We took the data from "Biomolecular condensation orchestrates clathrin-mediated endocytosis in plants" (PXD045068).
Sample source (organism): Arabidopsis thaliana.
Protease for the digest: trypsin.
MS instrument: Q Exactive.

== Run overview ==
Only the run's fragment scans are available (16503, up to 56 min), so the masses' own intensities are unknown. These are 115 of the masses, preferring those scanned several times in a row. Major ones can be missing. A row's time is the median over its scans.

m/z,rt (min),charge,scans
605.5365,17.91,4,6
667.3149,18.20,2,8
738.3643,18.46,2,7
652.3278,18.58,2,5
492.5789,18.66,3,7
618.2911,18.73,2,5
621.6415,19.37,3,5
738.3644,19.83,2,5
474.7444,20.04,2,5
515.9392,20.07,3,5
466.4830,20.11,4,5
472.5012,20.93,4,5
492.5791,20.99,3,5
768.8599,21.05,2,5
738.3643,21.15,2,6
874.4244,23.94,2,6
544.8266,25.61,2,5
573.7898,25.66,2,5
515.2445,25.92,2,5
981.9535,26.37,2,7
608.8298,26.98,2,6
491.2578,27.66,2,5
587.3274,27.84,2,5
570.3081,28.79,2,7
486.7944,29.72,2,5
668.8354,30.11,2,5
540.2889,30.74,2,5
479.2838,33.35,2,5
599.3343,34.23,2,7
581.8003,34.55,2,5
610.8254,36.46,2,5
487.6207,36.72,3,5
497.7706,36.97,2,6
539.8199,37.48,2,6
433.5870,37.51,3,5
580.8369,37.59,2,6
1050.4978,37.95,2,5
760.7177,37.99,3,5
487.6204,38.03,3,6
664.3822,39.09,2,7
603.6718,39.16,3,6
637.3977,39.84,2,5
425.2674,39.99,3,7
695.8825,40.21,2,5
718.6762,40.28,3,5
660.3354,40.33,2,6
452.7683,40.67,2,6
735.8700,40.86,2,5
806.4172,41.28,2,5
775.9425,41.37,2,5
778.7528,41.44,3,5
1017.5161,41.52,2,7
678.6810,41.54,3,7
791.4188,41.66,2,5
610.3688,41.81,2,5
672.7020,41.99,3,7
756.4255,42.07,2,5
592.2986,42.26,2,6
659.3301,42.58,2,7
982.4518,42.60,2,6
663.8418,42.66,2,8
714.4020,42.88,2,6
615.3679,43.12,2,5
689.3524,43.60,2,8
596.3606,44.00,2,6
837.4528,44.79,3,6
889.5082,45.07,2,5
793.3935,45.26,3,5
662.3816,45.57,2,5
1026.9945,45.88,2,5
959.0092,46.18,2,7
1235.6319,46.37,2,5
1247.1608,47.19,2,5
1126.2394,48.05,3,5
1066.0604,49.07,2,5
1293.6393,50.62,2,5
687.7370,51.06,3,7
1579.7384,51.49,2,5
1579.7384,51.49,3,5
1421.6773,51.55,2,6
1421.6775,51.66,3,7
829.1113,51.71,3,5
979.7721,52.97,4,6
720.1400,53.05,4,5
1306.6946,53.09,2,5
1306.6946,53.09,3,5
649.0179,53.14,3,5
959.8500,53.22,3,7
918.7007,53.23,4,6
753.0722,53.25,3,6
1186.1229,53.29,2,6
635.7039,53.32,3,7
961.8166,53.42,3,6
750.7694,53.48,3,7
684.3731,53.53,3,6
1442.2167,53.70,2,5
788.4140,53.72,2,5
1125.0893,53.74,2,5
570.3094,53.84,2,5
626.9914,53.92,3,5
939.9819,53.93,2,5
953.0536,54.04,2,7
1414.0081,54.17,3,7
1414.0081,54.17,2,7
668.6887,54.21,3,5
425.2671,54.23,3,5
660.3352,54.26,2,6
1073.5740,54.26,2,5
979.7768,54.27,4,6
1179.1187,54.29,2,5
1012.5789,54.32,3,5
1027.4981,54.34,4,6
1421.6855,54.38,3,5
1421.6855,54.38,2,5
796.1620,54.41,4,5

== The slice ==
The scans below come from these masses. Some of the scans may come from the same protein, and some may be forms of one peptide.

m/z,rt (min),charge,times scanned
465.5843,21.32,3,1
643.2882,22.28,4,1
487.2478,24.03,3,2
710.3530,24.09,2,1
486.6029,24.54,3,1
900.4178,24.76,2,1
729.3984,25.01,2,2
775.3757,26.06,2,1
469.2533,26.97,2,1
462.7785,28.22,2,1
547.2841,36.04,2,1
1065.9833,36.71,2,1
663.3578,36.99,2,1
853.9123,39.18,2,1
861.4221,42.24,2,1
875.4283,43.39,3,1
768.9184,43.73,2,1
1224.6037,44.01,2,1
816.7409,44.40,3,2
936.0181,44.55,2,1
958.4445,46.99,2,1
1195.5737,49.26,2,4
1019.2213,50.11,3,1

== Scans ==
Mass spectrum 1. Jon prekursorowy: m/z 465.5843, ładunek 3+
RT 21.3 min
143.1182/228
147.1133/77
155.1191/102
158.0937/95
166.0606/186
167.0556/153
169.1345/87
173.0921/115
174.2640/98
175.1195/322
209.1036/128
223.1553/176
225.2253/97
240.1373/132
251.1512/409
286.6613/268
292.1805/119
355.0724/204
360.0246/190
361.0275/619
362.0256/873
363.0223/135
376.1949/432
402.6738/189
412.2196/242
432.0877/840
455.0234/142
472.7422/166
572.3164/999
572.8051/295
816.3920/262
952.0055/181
What it could be:
1. LHSLKEDPVSNR, probability 0.99
Peaks accounted for: 175.1195 y1, 376.1949 y3, 572.3164 y5, 286.6613 y5++, 816.3920 y7, 472.7422 y8++, 572.8051 y10++, 251.1512 b2, 412.2196 b7++, 158.0937 y1-NH3, 223.1553 a2

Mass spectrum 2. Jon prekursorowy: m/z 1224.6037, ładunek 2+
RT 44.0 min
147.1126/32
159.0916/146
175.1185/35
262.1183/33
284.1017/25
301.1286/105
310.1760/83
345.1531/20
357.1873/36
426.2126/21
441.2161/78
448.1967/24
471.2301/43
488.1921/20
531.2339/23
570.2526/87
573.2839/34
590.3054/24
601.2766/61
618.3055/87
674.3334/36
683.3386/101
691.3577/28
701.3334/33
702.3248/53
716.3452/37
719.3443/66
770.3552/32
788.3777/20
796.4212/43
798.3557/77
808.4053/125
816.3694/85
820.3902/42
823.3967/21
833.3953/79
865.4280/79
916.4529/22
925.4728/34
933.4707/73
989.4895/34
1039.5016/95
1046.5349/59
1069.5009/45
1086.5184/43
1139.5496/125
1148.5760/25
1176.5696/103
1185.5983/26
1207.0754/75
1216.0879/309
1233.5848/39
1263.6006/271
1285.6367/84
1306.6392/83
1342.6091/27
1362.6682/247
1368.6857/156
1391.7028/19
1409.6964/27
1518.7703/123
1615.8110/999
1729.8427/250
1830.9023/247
What it could be:
1. GIWNFTNPGVVSHNEILEMYK, probability 0.99
Peaks accounted for: 147.1126 y1, 310.1760 y2, 441.2161 y3, 570.2526 y4, 683.3386 y5, 796.4212 y6, 925.4728 y7, 1039.5016 y8, 1176.5696 y9, 1263.6006 y10, 1362.6682 y11, 1518.7703 y13, 1615.8110 y14, 808.4053 y14++, 1729.8427 y15, 865.4280 y15++, 1830.9023 y16, 989.4895 y17++, 1139.5496 y19++, 357.1873 b3, 471.2301 b4, 618.3055 b5, 719.3443 b6, 833.3953 b7, 1086.5184 b10, 1185.5983 b11, 1409.6964 b13, 601.2766 b5-NH3, 701.3334 b6-H2O, 702.3248 b6-NH3, 816.3694 b7-NH3, 1069.5009 b10-NH3, 1391.7028 b13-H2O, 590.3054 a5, 691.3577 a6, 1216.0879 p-NH3++, 262.1183 internal-NF, 301.1286 internal-WN, 448.1967 internal-WNF, 159.0916 Imm-W

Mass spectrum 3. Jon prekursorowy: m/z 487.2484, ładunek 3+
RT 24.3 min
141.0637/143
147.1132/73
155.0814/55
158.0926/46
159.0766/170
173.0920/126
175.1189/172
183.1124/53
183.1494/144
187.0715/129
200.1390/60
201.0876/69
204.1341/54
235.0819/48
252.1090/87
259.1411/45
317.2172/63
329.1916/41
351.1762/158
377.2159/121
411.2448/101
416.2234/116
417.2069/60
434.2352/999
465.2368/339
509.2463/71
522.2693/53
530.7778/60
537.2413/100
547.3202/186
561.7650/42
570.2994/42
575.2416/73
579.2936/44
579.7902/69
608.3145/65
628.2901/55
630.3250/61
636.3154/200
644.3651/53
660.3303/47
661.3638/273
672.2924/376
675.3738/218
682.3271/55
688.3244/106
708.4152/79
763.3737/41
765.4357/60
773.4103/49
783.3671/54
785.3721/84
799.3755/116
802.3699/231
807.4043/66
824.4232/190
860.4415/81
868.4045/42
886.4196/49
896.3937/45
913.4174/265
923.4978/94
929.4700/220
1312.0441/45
What it could be:
1. GEVNHVYNIGTTR, probability 0.99
Peaks accounted for: 175.1189 y1, 377.2159 y3, 434.2352 y4, 547.3202 y5, 661.3638 y6, 824.4232 y7, 923.4978 y8, 530.7778 y9++, 187.0715 b2, 537.2413 b5, 636.3154 b6, 799.3755 b7, 913.4174 b8, 158.0926 y1-NH3, 259.1411 y2-NH3, 416.2234 y4-H2O, 417.2069 y4-NH3, 807.4043 y7-NH3, 522.2693 y9-NH3++, 579.2936 y10-NH3++, 896.3937 b8-NH3, 159.0766 a2, 509.2463 a5, 608.3145 a6, 252.1090 internal-NH, 351.1762 internal-VNH

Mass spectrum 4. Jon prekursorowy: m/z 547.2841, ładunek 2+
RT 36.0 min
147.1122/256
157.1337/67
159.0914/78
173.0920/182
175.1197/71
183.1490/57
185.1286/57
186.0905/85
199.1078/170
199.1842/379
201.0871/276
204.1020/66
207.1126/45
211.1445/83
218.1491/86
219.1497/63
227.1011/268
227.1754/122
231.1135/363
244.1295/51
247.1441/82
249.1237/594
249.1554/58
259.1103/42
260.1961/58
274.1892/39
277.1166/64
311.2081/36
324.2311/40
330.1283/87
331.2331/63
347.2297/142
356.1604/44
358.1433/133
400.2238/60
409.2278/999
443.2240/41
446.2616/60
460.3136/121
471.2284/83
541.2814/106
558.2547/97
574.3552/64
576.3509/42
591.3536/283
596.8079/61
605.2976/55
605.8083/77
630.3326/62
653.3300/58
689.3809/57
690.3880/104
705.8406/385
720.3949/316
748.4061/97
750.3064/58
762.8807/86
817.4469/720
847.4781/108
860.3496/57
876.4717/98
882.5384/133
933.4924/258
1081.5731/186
What it could be:
1. EFPEMLSIK, probability 0.99
Peaks accounted for: 147.1122 y1, 260.1961 y2, 347.2297 y3, 460.3136 y4, 591.3536 y5, 720.3949 y6, 817.4469 y7, 409.2278 y7++, 277.1166 b2, 400.2238 y7-H2O++, 259.1103 b2-H2O, 356.1604 b3-H2O, 249.1237 a2, 199.1078 internal-PE-CO, 227.1011 internal-PE, 358.1433 internal-PEM, 471.2284 internal-PEML, 558.2547 internal-PEMLS

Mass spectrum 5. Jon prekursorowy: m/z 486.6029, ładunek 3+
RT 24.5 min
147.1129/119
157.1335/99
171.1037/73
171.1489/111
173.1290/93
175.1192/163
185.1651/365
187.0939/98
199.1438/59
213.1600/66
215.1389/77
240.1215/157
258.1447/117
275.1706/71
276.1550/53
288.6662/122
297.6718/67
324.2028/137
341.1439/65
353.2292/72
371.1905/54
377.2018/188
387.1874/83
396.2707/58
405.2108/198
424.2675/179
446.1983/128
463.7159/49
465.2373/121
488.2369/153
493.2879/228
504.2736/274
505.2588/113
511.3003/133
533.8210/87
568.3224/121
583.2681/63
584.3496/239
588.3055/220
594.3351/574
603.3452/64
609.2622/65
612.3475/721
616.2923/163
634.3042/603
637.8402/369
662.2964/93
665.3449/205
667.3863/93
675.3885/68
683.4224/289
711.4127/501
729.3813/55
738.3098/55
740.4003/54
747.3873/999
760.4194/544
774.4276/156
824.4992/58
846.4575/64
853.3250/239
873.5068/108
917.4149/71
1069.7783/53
What it could be:
1. RPVASTVLEQTEK, probability 0.99
Peaks accounted for: 147.1129 y1, 276.1550 y2, 377.2018 y3, 505.2588 y4, 634.3042 y5, 747.3873 y6, 846.4575 y7, 353.2292 b3, 424.2675 b4, 511.3003 b5, 612.3475 b6, 711.4127 b7, 824.4992 b8, 258.1447 y2-H2O, 488.2369 y4-NH3, 616.2923 y5-H2O, 729.3813 y6-H2O, 493.2879 b5-H2O, 594.3351 b6-H2O, 297.6718 b6-H2O++, 396.2707 a4, 584.3496 a6, 683.4224 a7, 185.1651 internal-VL-CO, 213.1600 internal-VL, 371.1905 internal-LEQ

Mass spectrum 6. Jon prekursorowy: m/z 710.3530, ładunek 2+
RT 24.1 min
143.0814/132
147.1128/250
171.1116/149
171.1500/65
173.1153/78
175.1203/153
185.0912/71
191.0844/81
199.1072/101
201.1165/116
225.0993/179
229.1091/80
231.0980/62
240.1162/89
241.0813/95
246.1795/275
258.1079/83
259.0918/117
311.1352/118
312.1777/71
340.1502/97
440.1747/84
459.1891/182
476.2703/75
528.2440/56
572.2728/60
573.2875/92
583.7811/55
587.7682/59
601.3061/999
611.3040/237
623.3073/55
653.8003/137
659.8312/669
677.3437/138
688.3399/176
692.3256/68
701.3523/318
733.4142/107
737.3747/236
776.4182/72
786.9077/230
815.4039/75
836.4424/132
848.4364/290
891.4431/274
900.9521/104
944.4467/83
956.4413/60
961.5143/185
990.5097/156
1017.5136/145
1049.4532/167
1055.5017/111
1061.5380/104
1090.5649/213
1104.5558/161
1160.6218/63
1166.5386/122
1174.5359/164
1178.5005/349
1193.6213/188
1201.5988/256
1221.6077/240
What it could be:
1. TPMEIDKETEVK, probability 0.99
Peaks accounted for: 147.1128 y1, 246.1795 y2, 476.2703 y4, 733.4142 y6, 848.4364 y7, 961.5143 y8, 1090.5649 y9, 1221.6077 y10, 611.3040 y10++, 659.8312 y11++, 199.1072 b2, 459.1891 b4, 572.2728 b5, 815.4039 b7, 944.4467 b8, 1174.5359 b10, 587.7682 b10++, 171.1116 a2, 701.3523 p-H2O++

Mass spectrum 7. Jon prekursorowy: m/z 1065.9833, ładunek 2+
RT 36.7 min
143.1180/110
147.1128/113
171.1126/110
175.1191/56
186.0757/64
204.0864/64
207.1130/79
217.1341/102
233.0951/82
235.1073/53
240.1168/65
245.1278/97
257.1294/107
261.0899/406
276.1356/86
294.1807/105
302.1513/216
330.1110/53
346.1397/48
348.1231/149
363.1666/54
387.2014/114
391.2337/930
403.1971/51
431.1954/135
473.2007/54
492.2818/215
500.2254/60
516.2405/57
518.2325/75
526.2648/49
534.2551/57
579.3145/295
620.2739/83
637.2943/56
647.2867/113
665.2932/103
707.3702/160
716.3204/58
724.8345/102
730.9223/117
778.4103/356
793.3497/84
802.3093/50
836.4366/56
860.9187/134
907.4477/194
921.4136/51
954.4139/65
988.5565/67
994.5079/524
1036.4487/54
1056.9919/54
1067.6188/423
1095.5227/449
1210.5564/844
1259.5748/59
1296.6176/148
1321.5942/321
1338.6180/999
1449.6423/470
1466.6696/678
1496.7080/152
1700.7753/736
What it could be:
1. GIMESFQQDTSEAQSTPFK, probability 0.99
Peaks accounted for: 147.1128 y1, 294.1807 y2, 391.2337 y3, 492.2818 y4, 579.3145 y5, 707.3702 y6, 778.4103 y7, 907.4477 y8, 1095.5227 y10, 1210.5564 y11, 1338.6180 y12, 1466.6696 y13, 1700.7753 y15, 171.1126 b2, 302.1513 b3, 431.1954 b4, 518.2325 b5, 665.2932 b6, 793.3497 b7, 921.4136 b8, 1036.4487 b9, 1321.5942 y12-NH3, 1449.6423 y13-NH3, 724.8345 y13-H2O++, 647.2867 b6-H2O, 143.1180 a2, 403.1971 a4, 1056.9919 p-H2O++, 207.1130 internal-SF-CO, 217.1341 internal-PF-CO, 233.0951 internal-ME-CO, 235.1073 internal-SF, 245.1278 internal-PF, 261.0899 internal-ME, 276.1356 internal-FQ, 330.1110 internal-MES-H2O, 348.1231 internal-MES, 363.1666 internal-SFQ, 473.2007 internal-QQDT

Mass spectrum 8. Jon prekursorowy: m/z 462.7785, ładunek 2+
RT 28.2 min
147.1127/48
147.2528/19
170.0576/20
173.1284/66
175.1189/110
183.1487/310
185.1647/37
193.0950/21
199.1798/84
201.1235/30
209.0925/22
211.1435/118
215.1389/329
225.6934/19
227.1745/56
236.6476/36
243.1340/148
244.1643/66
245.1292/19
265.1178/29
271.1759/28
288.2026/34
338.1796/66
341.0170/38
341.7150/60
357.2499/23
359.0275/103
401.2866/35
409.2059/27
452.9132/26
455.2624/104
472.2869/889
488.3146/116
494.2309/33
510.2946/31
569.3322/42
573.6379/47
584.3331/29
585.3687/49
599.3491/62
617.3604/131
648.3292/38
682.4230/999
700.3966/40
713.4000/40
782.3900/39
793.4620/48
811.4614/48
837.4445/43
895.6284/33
What it could be:
1. IEPIPSIR, probability 0.99
Peaks accounted for: 175.1189 y1, 288.2026 y2, 472.2869 y4, 236.6476 y4++, 585.3687 y5, 682.4230 y6, 341.7150 y6++, 811.4614 y7, 243.1340 b2, 271.1759 y2-NH3, 455.2624 y4-NH3, 793.4620 y7-H2O, 215.1389 a2, 173.1284 internal-SI-CO, 183.1487 internal-PI-CO, 201.1235 internal-SI, 211.1435 internal-PI

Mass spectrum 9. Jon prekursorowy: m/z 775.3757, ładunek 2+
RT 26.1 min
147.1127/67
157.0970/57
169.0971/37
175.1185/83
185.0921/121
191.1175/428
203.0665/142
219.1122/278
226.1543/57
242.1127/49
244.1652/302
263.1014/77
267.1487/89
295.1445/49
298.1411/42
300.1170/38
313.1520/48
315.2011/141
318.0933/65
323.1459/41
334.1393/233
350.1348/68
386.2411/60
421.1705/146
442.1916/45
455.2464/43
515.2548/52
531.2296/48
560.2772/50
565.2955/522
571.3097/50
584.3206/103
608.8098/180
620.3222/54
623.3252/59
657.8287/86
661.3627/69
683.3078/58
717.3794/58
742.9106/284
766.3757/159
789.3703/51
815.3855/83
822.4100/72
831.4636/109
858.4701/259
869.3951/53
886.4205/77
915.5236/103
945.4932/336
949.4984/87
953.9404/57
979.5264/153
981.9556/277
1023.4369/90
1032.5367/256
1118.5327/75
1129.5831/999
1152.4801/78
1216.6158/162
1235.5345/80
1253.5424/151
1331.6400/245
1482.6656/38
What it could be:
1. AFDSPSSSSANLAAPK, probability 0.99
Peaks accounted for: 147.1127 y1, 244.1652 y2, 315.2011 y3, 386.2411 y4, 858.4701 y9, 945.4932 y10, 1032.5367 y11, 1129.5831 y12, 565.2955 y12++, 1216.6158 y13, 608.8098 y13++, 1331.6400 y14, 219.1122 b2, 334.1393 b3, 421.1705 b4, 226.1543 y2-H2O, 191.1175 a2, 766.3757 p-H2O++, 157.0970 internal-SP-CO, 169.0971 internal-AP, 185.0921 internal-SP, 203.0665 internal-DS, 263.1014 internal-FD, 300.1170 internal-DSP, 350.1348 internal-FDS

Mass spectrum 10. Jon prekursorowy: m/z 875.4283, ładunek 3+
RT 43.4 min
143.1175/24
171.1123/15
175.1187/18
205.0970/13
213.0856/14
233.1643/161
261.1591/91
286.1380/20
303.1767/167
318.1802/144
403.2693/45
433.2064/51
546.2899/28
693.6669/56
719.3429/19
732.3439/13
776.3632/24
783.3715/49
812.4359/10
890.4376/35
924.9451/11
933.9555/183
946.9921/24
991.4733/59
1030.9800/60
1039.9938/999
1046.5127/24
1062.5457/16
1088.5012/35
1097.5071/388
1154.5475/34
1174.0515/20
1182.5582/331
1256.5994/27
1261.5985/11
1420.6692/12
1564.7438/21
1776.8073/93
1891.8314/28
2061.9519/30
What it could be:
1. LFGIDPDSTIQYVENRPFNDQR, probability 0.99
Peaks accounted for: 175.1187 y1, 303.1767 y2, 776.3632 y6, 1046.5127 y8, 719.3429 y11++, 783.3715 y12++, 890.4376 y14++, 933.9555 y15++, 991.4733 y16++, 1039.9938 y17++, 1097.5071 y18++, 1182.5582 y20++, 261.1591 b2, 318.1802 b3, 546.2899 b5, 1256.5994 y10-H2O, 2061.9519 y17-NH3, 1030.9800 y17-H2O++, 1088.5012 y18-H2O++, 1174.0515 y20-NH3++, 233.1643 a2, 143.1175 internal-GI-CO, 171.1123 internal-GI, 205.0970 internal-FG, 213.0856 internal-DP, 286.1380 internal-GID, 433.2064 internal-FGID

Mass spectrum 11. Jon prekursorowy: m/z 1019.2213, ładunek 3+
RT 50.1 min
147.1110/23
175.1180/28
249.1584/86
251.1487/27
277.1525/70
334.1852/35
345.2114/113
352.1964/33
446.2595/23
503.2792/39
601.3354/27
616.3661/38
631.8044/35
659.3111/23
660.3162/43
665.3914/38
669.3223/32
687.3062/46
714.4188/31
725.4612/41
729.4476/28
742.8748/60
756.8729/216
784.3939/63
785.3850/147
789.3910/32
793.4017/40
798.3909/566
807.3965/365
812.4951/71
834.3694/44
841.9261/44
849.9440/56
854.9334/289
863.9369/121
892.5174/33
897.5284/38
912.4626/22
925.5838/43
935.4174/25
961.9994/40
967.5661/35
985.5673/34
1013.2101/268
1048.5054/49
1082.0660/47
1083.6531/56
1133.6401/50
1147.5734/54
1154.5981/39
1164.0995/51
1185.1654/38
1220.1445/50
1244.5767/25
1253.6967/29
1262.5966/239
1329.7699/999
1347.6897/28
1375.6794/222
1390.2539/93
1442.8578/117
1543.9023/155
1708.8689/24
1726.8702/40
What it could be:
1. YLASDHFTLVDLHTIPVIQYLLGTPTK, probability 0.99
Peaks accounted for: 147.1110 y1, 345.2114 y3, 446.2595 y4, 503.2792 y5, 616.3661 y6, 729.4476 y7, 892.5174 y8, 1133.6401 y10, 1329.7699 y12, 665.3914 y12++, 1442.8578 y13, 1543.9023 y14, 897.5284 y16++, 1185.1654 y21++, 1253.6967 y22++, 1390.2539 y25++, 277.1525 b2, 687.3062 b6, 834.3694 b7, 935.4174 b8, 1048.5054 b9, 1147.5734 b10, 1262.5966 b11, 631.8044 b11++, 1375.6794 b12, 756.8729 b13++, 807.3965 b14++, 1726.8702 b15, 863.9369 b15++, 912.4626 b16++, 961.9994 b17++, 1164.0995 b20++, 1244.5767 b11-H2O, 798.3909 b14-H2O++, 1708.8689 b15-H2O, 854.9334 b15-H2O++, 1347.6897 b24-NH3++, 249.1584 a2, 659.3111 a6, 1013.2101 p-H2O+++, 251.1487 internal-LH, 334.1852 internal-LHT-H2O, 352.1964 internal-LHT, 601.3354 internal-PVIQY, 714.4188 internal-PVIQYL

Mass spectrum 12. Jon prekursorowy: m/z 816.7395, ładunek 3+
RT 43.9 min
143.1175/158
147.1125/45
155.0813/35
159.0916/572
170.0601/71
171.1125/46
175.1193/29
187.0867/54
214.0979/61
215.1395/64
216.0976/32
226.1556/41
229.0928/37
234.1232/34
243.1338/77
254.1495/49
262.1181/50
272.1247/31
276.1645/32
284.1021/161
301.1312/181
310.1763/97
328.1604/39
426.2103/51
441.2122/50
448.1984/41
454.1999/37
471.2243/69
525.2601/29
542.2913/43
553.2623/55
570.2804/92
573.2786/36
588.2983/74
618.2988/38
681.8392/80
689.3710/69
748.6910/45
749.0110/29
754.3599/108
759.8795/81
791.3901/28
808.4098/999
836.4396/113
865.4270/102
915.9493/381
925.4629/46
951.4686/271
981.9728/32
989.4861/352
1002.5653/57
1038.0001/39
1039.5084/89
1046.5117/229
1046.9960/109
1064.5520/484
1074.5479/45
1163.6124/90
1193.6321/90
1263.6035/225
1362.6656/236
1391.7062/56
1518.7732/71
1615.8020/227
Same neutral mass as scan 2, at another charge and at about the same time. The peaks in common include scan 2's y8, y10, y11, y13, y14, y14++, y15++ and y17++.
What it could be:
1. GIWNFTNPGVVSHNEILEMYK, probability 0.99
Peaks accounted for: 147.1125 y1, 310.1763 y2, 441.2122 y3, 925.4629 y7, 1039.5084 y8, 1263.6035 y10, 1362.6656 y11, 681.8392 y11++, 1518.7732 y13, 759.8795 y13++, 1615.8020 y14, 808.4098 y14++, 865.4270 y15++, 915.9493 y16++, 989.4861 y17++, 1046.5117 y18++, 171.1125 b2, 618.2988 b5, 1038.0001 y18-NH3++, 454.1999 b4-NH3, 1391.7062 b13-H2O, 143.1175 a2, 155.0813 internal-PG, 216.0976 internal-TN, 234.1232 internal-NF-CO, 254.1495 internal-PGV, 262.1181 internal-NF, 448.1984 internal-WNF, 159.0916 Imm-W
Further peaks fit a co-eluting peptide: LENNVIDFWNITR, charge 2, m/z 817.42; its peaks: 175.1193 y1, 243.1338 b2, 276.1645 y2, 689.3710 y5, 836.4396 y6, 951.4686 y7, 1064.5520 y8, 1163.6124 y9

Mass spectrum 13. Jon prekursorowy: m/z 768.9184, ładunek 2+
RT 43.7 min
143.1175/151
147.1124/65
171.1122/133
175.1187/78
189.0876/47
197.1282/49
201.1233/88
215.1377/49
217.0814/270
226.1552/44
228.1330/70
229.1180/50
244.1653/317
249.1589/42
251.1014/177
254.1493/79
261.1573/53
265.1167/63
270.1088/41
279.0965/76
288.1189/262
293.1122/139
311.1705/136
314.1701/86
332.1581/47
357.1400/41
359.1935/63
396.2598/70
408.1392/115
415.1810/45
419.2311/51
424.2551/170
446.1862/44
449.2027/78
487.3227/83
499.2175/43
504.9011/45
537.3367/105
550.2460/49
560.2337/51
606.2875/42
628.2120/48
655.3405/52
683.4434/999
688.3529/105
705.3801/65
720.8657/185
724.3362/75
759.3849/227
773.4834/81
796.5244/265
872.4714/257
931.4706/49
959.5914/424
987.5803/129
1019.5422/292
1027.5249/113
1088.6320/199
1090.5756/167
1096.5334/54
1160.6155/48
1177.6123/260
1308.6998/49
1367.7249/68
What it could be:
1. GLDYEYIPVNLLK, probability 0.50
2. GIDYEYIPVNLLK, probability 0.50
I/L variants: identical fragment masses.
Peaks accounted for, taking the likeliest candidate: 147.1124 y1, 487.3227 y4, 683.4434 y6, 796.5244 y7, 959.5914 y8, 1088.6320 y9, 171.1122 b2, 449.2027 b4, 560.2337 b5-H2O, 143.1175 a2, 311.1705 internal-PVN, 408.1392 internal-DYE, 424.2551 internal-IPVN, 537.3367 internal-PVNLL
Further peaks fit a co-eluting peptide: TDAASAFLASLEDPK, charge 2, m/z 768.38; its peaks: 217.0814 b2, 244.1653 y2, 288.1189 b3, 359.1935 y3, 446.1862 b5, 688.3529 y6, 759.3849 y7, 872.4714 y8, 1019.5422 y9, 1090.5756 y10, 1177.6123 y11

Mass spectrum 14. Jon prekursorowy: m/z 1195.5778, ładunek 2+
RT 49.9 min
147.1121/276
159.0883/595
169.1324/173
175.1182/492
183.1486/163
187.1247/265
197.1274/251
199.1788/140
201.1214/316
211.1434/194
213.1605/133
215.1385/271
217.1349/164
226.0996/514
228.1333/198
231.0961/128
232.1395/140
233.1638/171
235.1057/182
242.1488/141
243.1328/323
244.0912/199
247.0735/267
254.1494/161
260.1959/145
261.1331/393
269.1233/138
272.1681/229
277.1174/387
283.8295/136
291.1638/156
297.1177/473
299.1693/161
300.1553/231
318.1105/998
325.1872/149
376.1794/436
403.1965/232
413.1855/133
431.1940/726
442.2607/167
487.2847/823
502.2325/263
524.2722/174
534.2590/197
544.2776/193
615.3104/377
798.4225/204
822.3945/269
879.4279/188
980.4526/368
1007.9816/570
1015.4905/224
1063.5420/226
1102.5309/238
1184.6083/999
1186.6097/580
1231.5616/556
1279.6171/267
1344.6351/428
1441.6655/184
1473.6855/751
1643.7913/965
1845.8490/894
What it could be:
1. DMAIIAMGIEIESHEFDPVGSK at M+1, probability 0.99
Peaks accounted for: 147.1121 y1, 291.1638 y3, 487.2847 y5, 1015.4905 y9, 1102.5309 y10, 1231.5616 y11, 1344.6351 y12, 1473.6855 y13, 1643.7913 y15, 822.3945 y15++, 1845.8490 y17, 247.0735 b2, 318.1105 b3, 431.1940 b4, 544.2776 b5, 615.3104 b6, 1063.5420 y20-NH3++, 413.1855 b4-H2O, 403.1965 a4, 169.1324 internal-PV-CO, 197.1274 internal-PV, 215.1385 internal-IE-CO, 243.1328 internal-IE, 254.1494 internal-PVG, 277.1174 internal-EF, 300.1553 internal-GIE

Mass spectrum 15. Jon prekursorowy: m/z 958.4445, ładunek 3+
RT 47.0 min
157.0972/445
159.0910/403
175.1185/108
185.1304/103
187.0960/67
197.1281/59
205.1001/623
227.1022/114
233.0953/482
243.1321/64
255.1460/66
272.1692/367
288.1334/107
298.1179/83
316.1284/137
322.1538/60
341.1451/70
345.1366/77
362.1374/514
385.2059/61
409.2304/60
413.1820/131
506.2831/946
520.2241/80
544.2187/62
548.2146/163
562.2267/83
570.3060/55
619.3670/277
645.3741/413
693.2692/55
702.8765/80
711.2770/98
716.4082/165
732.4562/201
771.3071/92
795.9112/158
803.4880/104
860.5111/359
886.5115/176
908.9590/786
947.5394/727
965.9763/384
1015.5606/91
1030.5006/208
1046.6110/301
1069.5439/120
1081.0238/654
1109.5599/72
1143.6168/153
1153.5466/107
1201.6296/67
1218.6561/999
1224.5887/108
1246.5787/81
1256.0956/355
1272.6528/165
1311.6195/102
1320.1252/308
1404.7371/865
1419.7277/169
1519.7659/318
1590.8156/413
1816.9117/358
What it could be:
1. TMEWYTENPEWWGDVSGALLPHPR at M+2, probability 0.99
Peaks accounted for: 175.1185 y1, 272.1692 y2, 409.2304 y3, 506.2831 y4, 619.3670 y5, 732.4562 y6, 803.4880 y7, 860.5111 y8, 947.5394 y9, 1046.6110 y10, 1218.6561 y12, 1404.7371 y13, 702.8765 y13++, 1590.8156 y14, 795.9112 y14++, 1816.9117 y16, 908.9590 y16++, 965.9763 y17++, 1030.5006 y18++, 1081.0238 y19++, 1320.1252 y22++, 233.0953 b2, 362.1374 b3, 548.2146 b4, 711.2770 b5, 255.1460 y2-NH3, 1143.6168 y11-H2O, 1201.6296 y12-NH3, 1153.5466 y20-H2O++, 693.2692 b5-H2O, 205.1001 a2, 520.2241 a4, 227.1022 internal-PE, 288.1334 internal-EW-CO, 298.1179 internal-EW-H2O, 316.1284 internal-EW, 341.1451 internal-ENP, 413.1820 internal-PEW, 771.3071 internal-PEWWGD, 159.0910 Imm-W

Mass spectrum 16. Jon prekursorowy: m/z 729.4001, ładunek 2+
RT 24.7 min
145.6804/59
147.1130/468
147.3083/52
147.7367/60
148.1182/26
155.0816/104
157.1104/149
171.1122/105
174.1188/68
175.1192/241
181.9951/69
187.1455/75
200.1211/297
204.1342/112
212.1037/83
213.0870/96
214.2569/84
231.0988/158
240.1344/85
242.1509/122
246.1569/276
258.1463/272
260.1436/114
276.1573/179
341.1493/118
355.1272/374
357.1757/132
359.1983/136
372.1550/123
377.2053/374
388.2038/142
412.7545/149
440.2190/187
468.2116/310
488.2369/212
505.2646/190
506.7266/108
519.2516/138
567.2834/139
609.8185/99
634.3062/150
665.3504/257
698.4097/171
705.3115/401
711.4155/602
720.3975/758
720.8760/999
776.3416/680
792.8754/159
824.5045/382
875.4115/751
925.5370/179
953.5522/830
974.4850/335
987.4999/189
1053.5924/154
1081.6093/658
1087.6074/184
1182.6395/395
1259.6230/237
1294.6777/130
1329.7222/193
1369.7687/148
The same neutral mass as scan 5, in a different charge state and at about the same time. Recurring here: scan 5's b7, b8, y1, y2, y3, y4 and y5.
What it could be:
1. RPVASTVLEQTEK, probability 0.99
Peaks accounted for: 147.1130 y1, 276.1573 y2, 377.2053 y3, 505.2646 y4, 634.3062 y5, 711.4155 b7, 824.5045 b8, 412.7545 b8++, 953.5522 b9, 1081.6093 b10, 1182.6395 b11, 258.1463 y2-H2O, 359.1983 y3-H2O, 488.2369 y4-NH3, 1294.6777 b12-NH3, 720.3975 p-H2O++, 171.1122 internal-VA, 213.0870 internal-TE-H2O, 231.0988 internal-TE, 148.1182 y1 iso1

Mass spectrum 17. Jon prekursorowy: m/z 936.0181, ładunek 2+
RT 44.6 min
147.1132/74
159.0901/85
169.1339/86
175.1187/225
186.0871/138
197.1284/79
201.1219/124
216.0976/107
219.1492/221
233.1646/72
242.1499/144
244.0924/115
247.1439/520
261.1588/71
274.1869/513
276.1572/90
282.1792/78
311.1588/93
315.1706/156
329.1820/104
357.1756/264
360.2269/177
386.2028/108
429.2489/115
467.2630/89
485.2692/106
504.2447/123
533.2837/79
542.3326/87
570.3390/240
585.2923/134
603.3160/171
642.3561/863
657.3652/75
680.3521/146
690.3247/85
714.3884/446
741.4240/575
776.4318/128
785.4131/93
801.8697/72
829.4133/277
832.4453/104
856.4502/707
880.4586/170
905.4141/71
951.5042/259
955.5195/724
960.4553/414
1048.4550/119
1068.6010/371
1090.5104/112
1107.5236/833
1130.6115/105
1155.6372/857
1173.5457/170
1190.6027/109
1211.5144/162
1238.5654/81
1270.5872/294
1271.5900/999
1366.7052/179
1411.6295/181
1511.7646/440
What it could be:
1. VFIQDLSLVDVPVGDVR, probability 0.99
Peaks accounted for: 175.1187 y1, 274.1869 y2, 642.3561 y6, 741.4240 y7, 856.4502 y8, 955.5195 y9, 1068.6010 y10, 1155.6372 y11, 247.1439 b2, 360.2269 b3, 603.3160 b5, 1130.6115 b10, 785.4131 b7-H2O, 219.1492 a2, 169.1339 internal-VP-CO, 197.1284 internal-VP, 201.1219 internal-LS, 216.0976 internal-QD-CO, 233.1646 internal-FI-CO, 242.1499 internal-IQ, 244.0924 internal-QD, 261.1588 internal-FI, 357.1756 internal-IQD, 504.2447 internal-FIQD
Further peaks fit a co-eluting peptide: VGLSGALYFMDGSPQAVR, charge 2, m/z 934.47; its peaks: 485.2692 b6, 570.3390 y5, 657.3652 y6, 714.3884 y7, 829.4133 y8, 960.4553 y9, 1107.5236 y10, 1270.5872 y11

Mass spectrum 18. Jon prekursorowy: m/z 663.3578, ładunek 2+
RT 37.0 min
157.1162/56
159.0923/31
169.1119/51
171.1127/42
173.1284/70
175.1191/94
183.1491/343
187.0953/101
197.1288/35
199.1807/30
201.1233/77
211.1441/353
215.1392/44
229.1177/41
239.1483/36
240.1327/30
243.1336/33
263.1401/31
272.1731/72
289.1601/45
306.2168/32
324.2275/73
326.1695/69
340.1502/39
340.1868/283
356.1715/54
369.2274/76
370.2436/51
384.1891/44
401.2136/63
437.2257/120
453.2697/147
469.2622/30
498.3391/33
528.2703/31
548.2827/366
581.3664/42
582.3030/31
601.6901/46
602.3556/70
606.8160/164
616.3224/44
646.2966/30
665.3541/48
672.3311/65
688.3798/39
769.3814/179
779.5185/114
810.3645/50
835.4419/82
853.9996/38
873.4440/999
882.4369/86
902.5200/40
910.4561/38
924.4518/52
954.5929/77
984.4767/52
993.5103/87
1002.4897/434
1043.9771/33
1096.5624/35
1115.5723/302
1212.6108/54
What it could be:
1. LPIEPIDFPER, probability 0.99
Peaks accounted for: 175.1191 y1, 401.2136 y3, 548.2827 y4, 873.4440 y7, 437.2257 y7++, 1002.4897 y8, 1115.5723 y9, 606.8160 y10++, 211.1441 b2, 324.2275 b3, 453.2697 b4, 384.1891 y3-NH3, 984.4767 y8-H2O, 306.2168 b3-H2O, 183.1491 a2, 201.1233 internal-ID-CO, 215.1392 internal-IE-CO, 229.1177 internal-ID, 243.1336 internal-IE, 326.1695 internal-PID, 340.1868 internal-PIE, 665.3541 internal-PIEPID
Further peaks fit a co-eluting peptide: FAHLFLEEDNKPVEVLPSSEPPR, charge 4, m/z 663.34; its peaks: 272.1731 y2, 356.1715 b3, 616.3224 b5, 672.3311 y6, 769.3814 y7

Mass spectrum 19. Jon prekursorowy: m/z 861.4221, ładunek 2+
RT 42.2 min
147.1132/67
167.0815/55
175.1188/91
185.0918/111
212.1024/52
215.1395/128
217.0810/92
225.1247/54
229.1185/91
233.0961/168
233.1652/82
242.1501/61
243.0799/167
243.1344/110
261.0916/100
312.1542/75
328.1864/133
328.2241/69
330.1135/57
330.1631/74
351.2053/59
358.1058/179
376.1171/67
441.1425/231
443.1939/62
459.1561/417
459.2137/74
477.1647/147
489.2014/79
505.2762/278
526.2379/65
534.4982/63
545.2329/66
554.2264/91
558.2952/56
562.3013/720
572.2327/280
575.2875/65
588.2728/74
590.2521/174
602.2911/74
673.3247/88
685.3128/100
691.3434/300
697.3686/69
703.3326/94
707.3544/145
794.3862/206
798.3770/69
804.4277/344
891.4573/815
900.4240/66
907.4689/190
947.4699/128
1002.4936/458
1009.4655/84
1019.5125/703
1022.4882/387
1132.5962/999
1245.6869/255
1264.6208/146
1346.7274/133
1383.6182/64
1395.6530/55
What it could be:
1. EMDTLLQSIEGPGGFK, probability 0.99
Peaks accounted for: 147.1132 y1, 351.2053 y3, 505.2762 y5, 562.3013 y6, 691.3434 y7, 804.4277 y8, 891.4573 y9, 1019.5125 y10, 1132.5962 y11, 1245.6869 y12, 1346.7274 y13, 261.0916 b2, 376.1171 b3, 477.1647 b4, 590.2521 b5, 703.3326 b6, 673.3247 y7-H2O, 1002.4936 y10-NH3, 558.2952 y11-NH3++, 243.0799 b2-H2O, 358.1058 b3-H2O, 459.1561 b4-H2O, 572.2327 b5-H2O, 685.3128 b6-H2O, 900.4240 b8-H2O, 233.0961 a2, 212.1024 internal-GPG, 215.1395 internal-TL, 217.0810 internal-DT, 225.1247 internal-IE-H2O, 242.1501 internal-LQ, 243.1344 internal-IE, 328.2241 internal-TLL

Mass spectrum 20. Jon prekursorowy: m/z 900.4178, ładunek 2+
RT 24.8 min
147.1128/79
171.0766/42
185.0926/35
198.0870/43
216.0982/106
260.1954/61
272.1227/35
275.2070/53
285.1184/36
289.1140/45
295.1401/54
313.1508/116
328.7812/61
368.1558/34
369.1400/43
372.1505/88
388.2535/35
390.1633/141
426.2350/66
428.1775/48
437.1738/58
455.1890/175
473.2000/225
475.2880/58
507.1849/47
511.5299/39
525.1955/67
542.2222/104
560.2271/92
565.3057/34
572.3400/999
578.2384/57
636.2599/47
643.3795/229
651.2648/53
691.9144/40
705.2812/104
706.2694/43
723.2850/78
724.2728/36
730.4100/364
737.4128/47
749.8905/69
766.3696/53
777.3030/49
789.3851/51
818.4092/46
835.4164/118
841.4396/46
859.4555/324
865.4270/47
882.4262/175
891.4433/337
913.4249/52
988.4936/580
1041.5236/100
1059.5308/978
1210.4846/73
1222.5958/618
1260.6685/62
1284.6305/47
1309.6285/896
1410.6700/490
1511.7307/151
What it could be:
1. SSNTTSYAEESAPSQIK, probability 0.99
Peaks accounted for: 147.1128 y1, 260.1954 y2, 388.2535 y3, 475.2880 y4, 572.3400 y5, 643.3795 y6, 730.4100 y7, 859.4555 y8, 988.4936 y9, 1059.5308 y10, 1222.5958 y11, 1309.6285 y12, 1410.6700 y13, 1511.7307 y14, 289.1140 b3, 390.1633 b4, 578.2384 b6, 841.4396 y8-H2O, 1041.5236 y10-H2O, 372.1505 b4-H2O, 473.2000 b5-H2O, 560.2271 b6-H2O, 724.2728 b7-NH3, 1210.4846 b12-H2O, 185.0926 internal-PS, 198.0870 internal-NT-H2O, 216.0982 internal-NT, 295.1401 internal-PSQ-H2O, 313.1508 internal-PSQ, 426.2350 internal-PSQI

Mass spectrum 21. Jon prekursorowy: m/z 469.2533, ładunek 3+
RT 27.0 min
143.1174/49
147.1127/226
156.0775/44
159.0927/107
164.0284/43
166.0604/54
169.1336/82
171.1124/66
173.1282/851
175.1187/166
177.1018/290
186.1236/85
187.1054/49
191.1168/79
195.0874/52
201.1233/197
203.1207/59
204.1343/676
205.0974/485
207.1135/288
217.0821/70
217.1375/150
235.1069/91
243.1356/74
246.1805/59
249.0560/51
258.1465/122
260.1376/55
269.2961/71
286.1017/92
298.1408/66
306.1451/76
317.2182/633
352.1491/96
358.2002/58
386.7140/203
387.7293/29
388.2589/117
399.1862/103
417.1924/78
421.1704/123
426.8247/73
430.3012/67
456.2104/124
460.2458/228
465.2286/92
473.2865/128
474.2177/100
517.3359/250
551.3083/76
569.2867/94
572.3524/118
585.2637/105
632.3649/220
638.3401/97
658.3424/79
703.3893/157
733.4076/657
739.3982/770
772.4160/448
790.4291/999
What it could be: no reliable match
Part of the spectrum fits: FGTDSIIGK, charge 2, m/z 469.25; its peaks: 147.1127 y1, 204.1343 y2, 205.0974 b2, 306.1451 b3, 317.2182 y3, 421.1704 b4, 430.3012 y4, 517.3359 y5, 632.3649 y6, 733.4076 y7, 790.4291 y8

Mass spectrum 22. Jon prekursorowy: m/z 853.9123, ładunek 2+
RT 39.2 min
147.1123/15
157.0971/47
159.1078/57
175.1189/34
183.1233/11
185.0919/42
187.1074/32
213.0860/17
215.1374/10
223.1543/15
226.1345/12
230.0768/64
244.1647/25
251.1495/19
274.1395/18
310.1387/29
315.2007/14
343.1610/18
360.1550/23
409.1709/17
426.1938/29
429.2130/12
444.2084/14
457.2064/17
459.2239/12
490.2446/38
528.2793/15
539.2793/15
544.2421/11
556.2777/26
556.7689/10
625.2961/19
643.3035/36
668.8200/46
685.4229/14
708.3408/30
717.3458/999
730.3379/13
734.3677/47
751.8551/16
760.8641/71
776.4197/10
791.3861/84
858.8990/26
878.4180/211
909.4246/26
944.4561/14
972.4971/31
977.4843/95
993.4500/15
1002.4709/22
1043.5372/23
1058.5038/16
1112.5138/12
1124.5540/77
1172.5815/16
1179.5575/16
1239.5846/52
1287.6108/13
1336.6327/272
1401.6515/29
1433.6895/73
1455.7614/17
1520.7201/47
What it could be:
1. SVSPPDFVSGPFPSMR, probability 0.99
Peaks accounted for: 175.1189 y1, 490.2446 y4, 734.3677 y6, 791.3861 y7, 878.4180 y8, 977.4843 y9, 1124.5540 y10, 1239.5846 y11, 1336.6327 y12, 668.8200 y12++, 1433.6895 y13, 717.3458 y13++, 1520.7201 y14, 760.8641 y14++, 187.1074 b2, 274.1395 b3, 730.3379 b7, 708.3408 y13-H2O++, 751.8551 y14-H2O++, 157.0971 internal-SP-CO, 185.0919 internal-SP, 213.0860 internal-PD, 310.1387 internal-PPD, 360.1550 internal-PDF, 429.2130 internal-PFPS, 457.2064 internal-PPDF, 459.2239 internal-PDFV, 556.2777 internal-PPDFV, 643.3035 internal-PPDFVS

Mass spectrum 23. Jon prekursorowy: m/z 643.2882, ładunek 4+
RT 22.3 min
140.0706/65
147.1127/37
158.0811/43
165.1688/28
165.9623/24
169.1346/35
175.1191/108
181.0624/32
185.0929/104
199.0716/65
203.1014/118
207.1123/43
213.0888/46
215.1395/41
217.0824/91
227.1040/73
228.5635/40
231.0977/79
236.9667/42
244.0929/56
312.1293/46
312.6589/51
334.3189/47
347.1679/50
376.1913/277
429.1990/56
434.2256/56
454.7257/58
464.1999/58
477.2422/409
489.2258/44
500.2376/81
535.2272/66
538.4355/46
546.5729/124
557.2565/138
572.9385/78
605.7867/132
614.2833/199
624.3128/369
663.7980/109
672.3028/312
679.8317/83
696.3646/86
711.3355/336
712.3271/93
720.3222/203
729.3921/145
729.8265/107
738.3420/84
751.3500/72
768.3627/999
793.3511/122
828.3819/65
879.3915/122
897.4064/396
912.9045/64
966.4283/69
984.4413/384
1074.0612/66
What it could be: none found

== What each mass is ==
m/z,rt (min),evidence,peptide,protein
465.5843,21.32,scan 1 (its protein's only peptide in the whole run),LHSLKEDPVSNR,WIP3 (rests on one peptide)
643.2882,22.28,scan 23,unknown,-
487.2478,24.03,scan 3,GEVNHVYNIGTTR,RHM3
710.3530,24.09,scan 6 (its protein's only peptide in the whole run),TPMEIDKETEVK,hypothetical protein (A0A654EUS2) (rests on one peptide)
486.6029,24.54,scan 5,RPVASTVLEQTEK,NUP214
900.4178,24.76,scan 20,SSNTTSYAEESAPSQIK,NUP214
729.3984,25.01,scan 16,RPVASTVLEQTEK,NUP214
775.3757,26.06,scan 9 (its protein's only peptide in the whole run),AFDSPSSSSANLAAPK,T9N14.2 (rests on one peptide)
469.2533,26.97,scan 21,unknown,-
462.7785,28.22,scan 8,IEPIPSIR,NUP214
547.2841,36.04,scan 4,EFPEMLSIK,RHM3 (or a close relative)
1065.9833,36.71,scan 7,GIMESFQQDTSEAQSTPFK,NUP214
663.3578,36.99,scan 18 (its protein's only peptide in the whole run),LPIEPIDFPER,At4g22390 (rests on one peptide)
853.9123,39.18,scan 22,SVSPPDFVSGPFPSMR,NUP214
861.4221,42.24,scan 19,EMDTLLQSIEGPGGFK,NUP214
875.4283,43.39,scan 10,LFGIDPDSTIQYVENRPFNDQR,RHM3
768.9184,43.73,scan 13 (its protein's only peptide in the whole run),GLDYEYIPVNLLK (I or L uncertain),GSTZ1 (or a close relative) (rests on one peptide)
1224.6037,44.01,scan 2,GIWNFTNPGVVSHNEILEMYK,RHM3 (or a close relative)
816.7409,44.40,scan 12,GIWNFTNPGVVSHNEILEMYK,RHM3 (or a close relative)
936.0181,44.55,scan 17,VFIQDLSLVDVPVGDVR,NUP214
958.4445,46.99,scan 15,TMEWYTENPEWWGDVSGALLPHPR at M+2,RHM3
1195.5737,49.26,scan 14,DMAIIAMGIEIESHEFDPVGSK at M+1,GSTF6
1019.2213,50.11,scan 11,YLASDHFTLVDLHTIPVIQYLLGTPTK,GSTF6

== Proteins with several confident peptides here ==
- Scans 2, 3, 4, 10, 12 and 15: 5 peptides of Trifunctional UDP-glucose 4,6-dehydratase/UDP-4-keto-6-deoxy-D-glucose 3,5-epimerase/UDP-4-keto-L-rhamnose-reductase RHM3 (RHM3, Q9LH76). These scans cover residues 242-254, 268-289, 315-338, 584-604 and 642-650 of its 664 residues. 2 of the peptides could also come from a close relative.
- Scans 5, 7, 8, 16, 17, 19, 20 and 22: 7 peptides of Nuclear pore complex protein NUP214 (NUP214, F4I1T7). These scans cover residues 87-103, 612-627, 684-691, 740-755, 1069-1087, 1118-1134 and 1151-1163 of its 1819 residues.
- Scans 11 and 14: 2 peptides of Glutathione S-transferase F6 (GSTF6, P42760). These scans cover residues 92-113 and 156-182 of its 208 residues.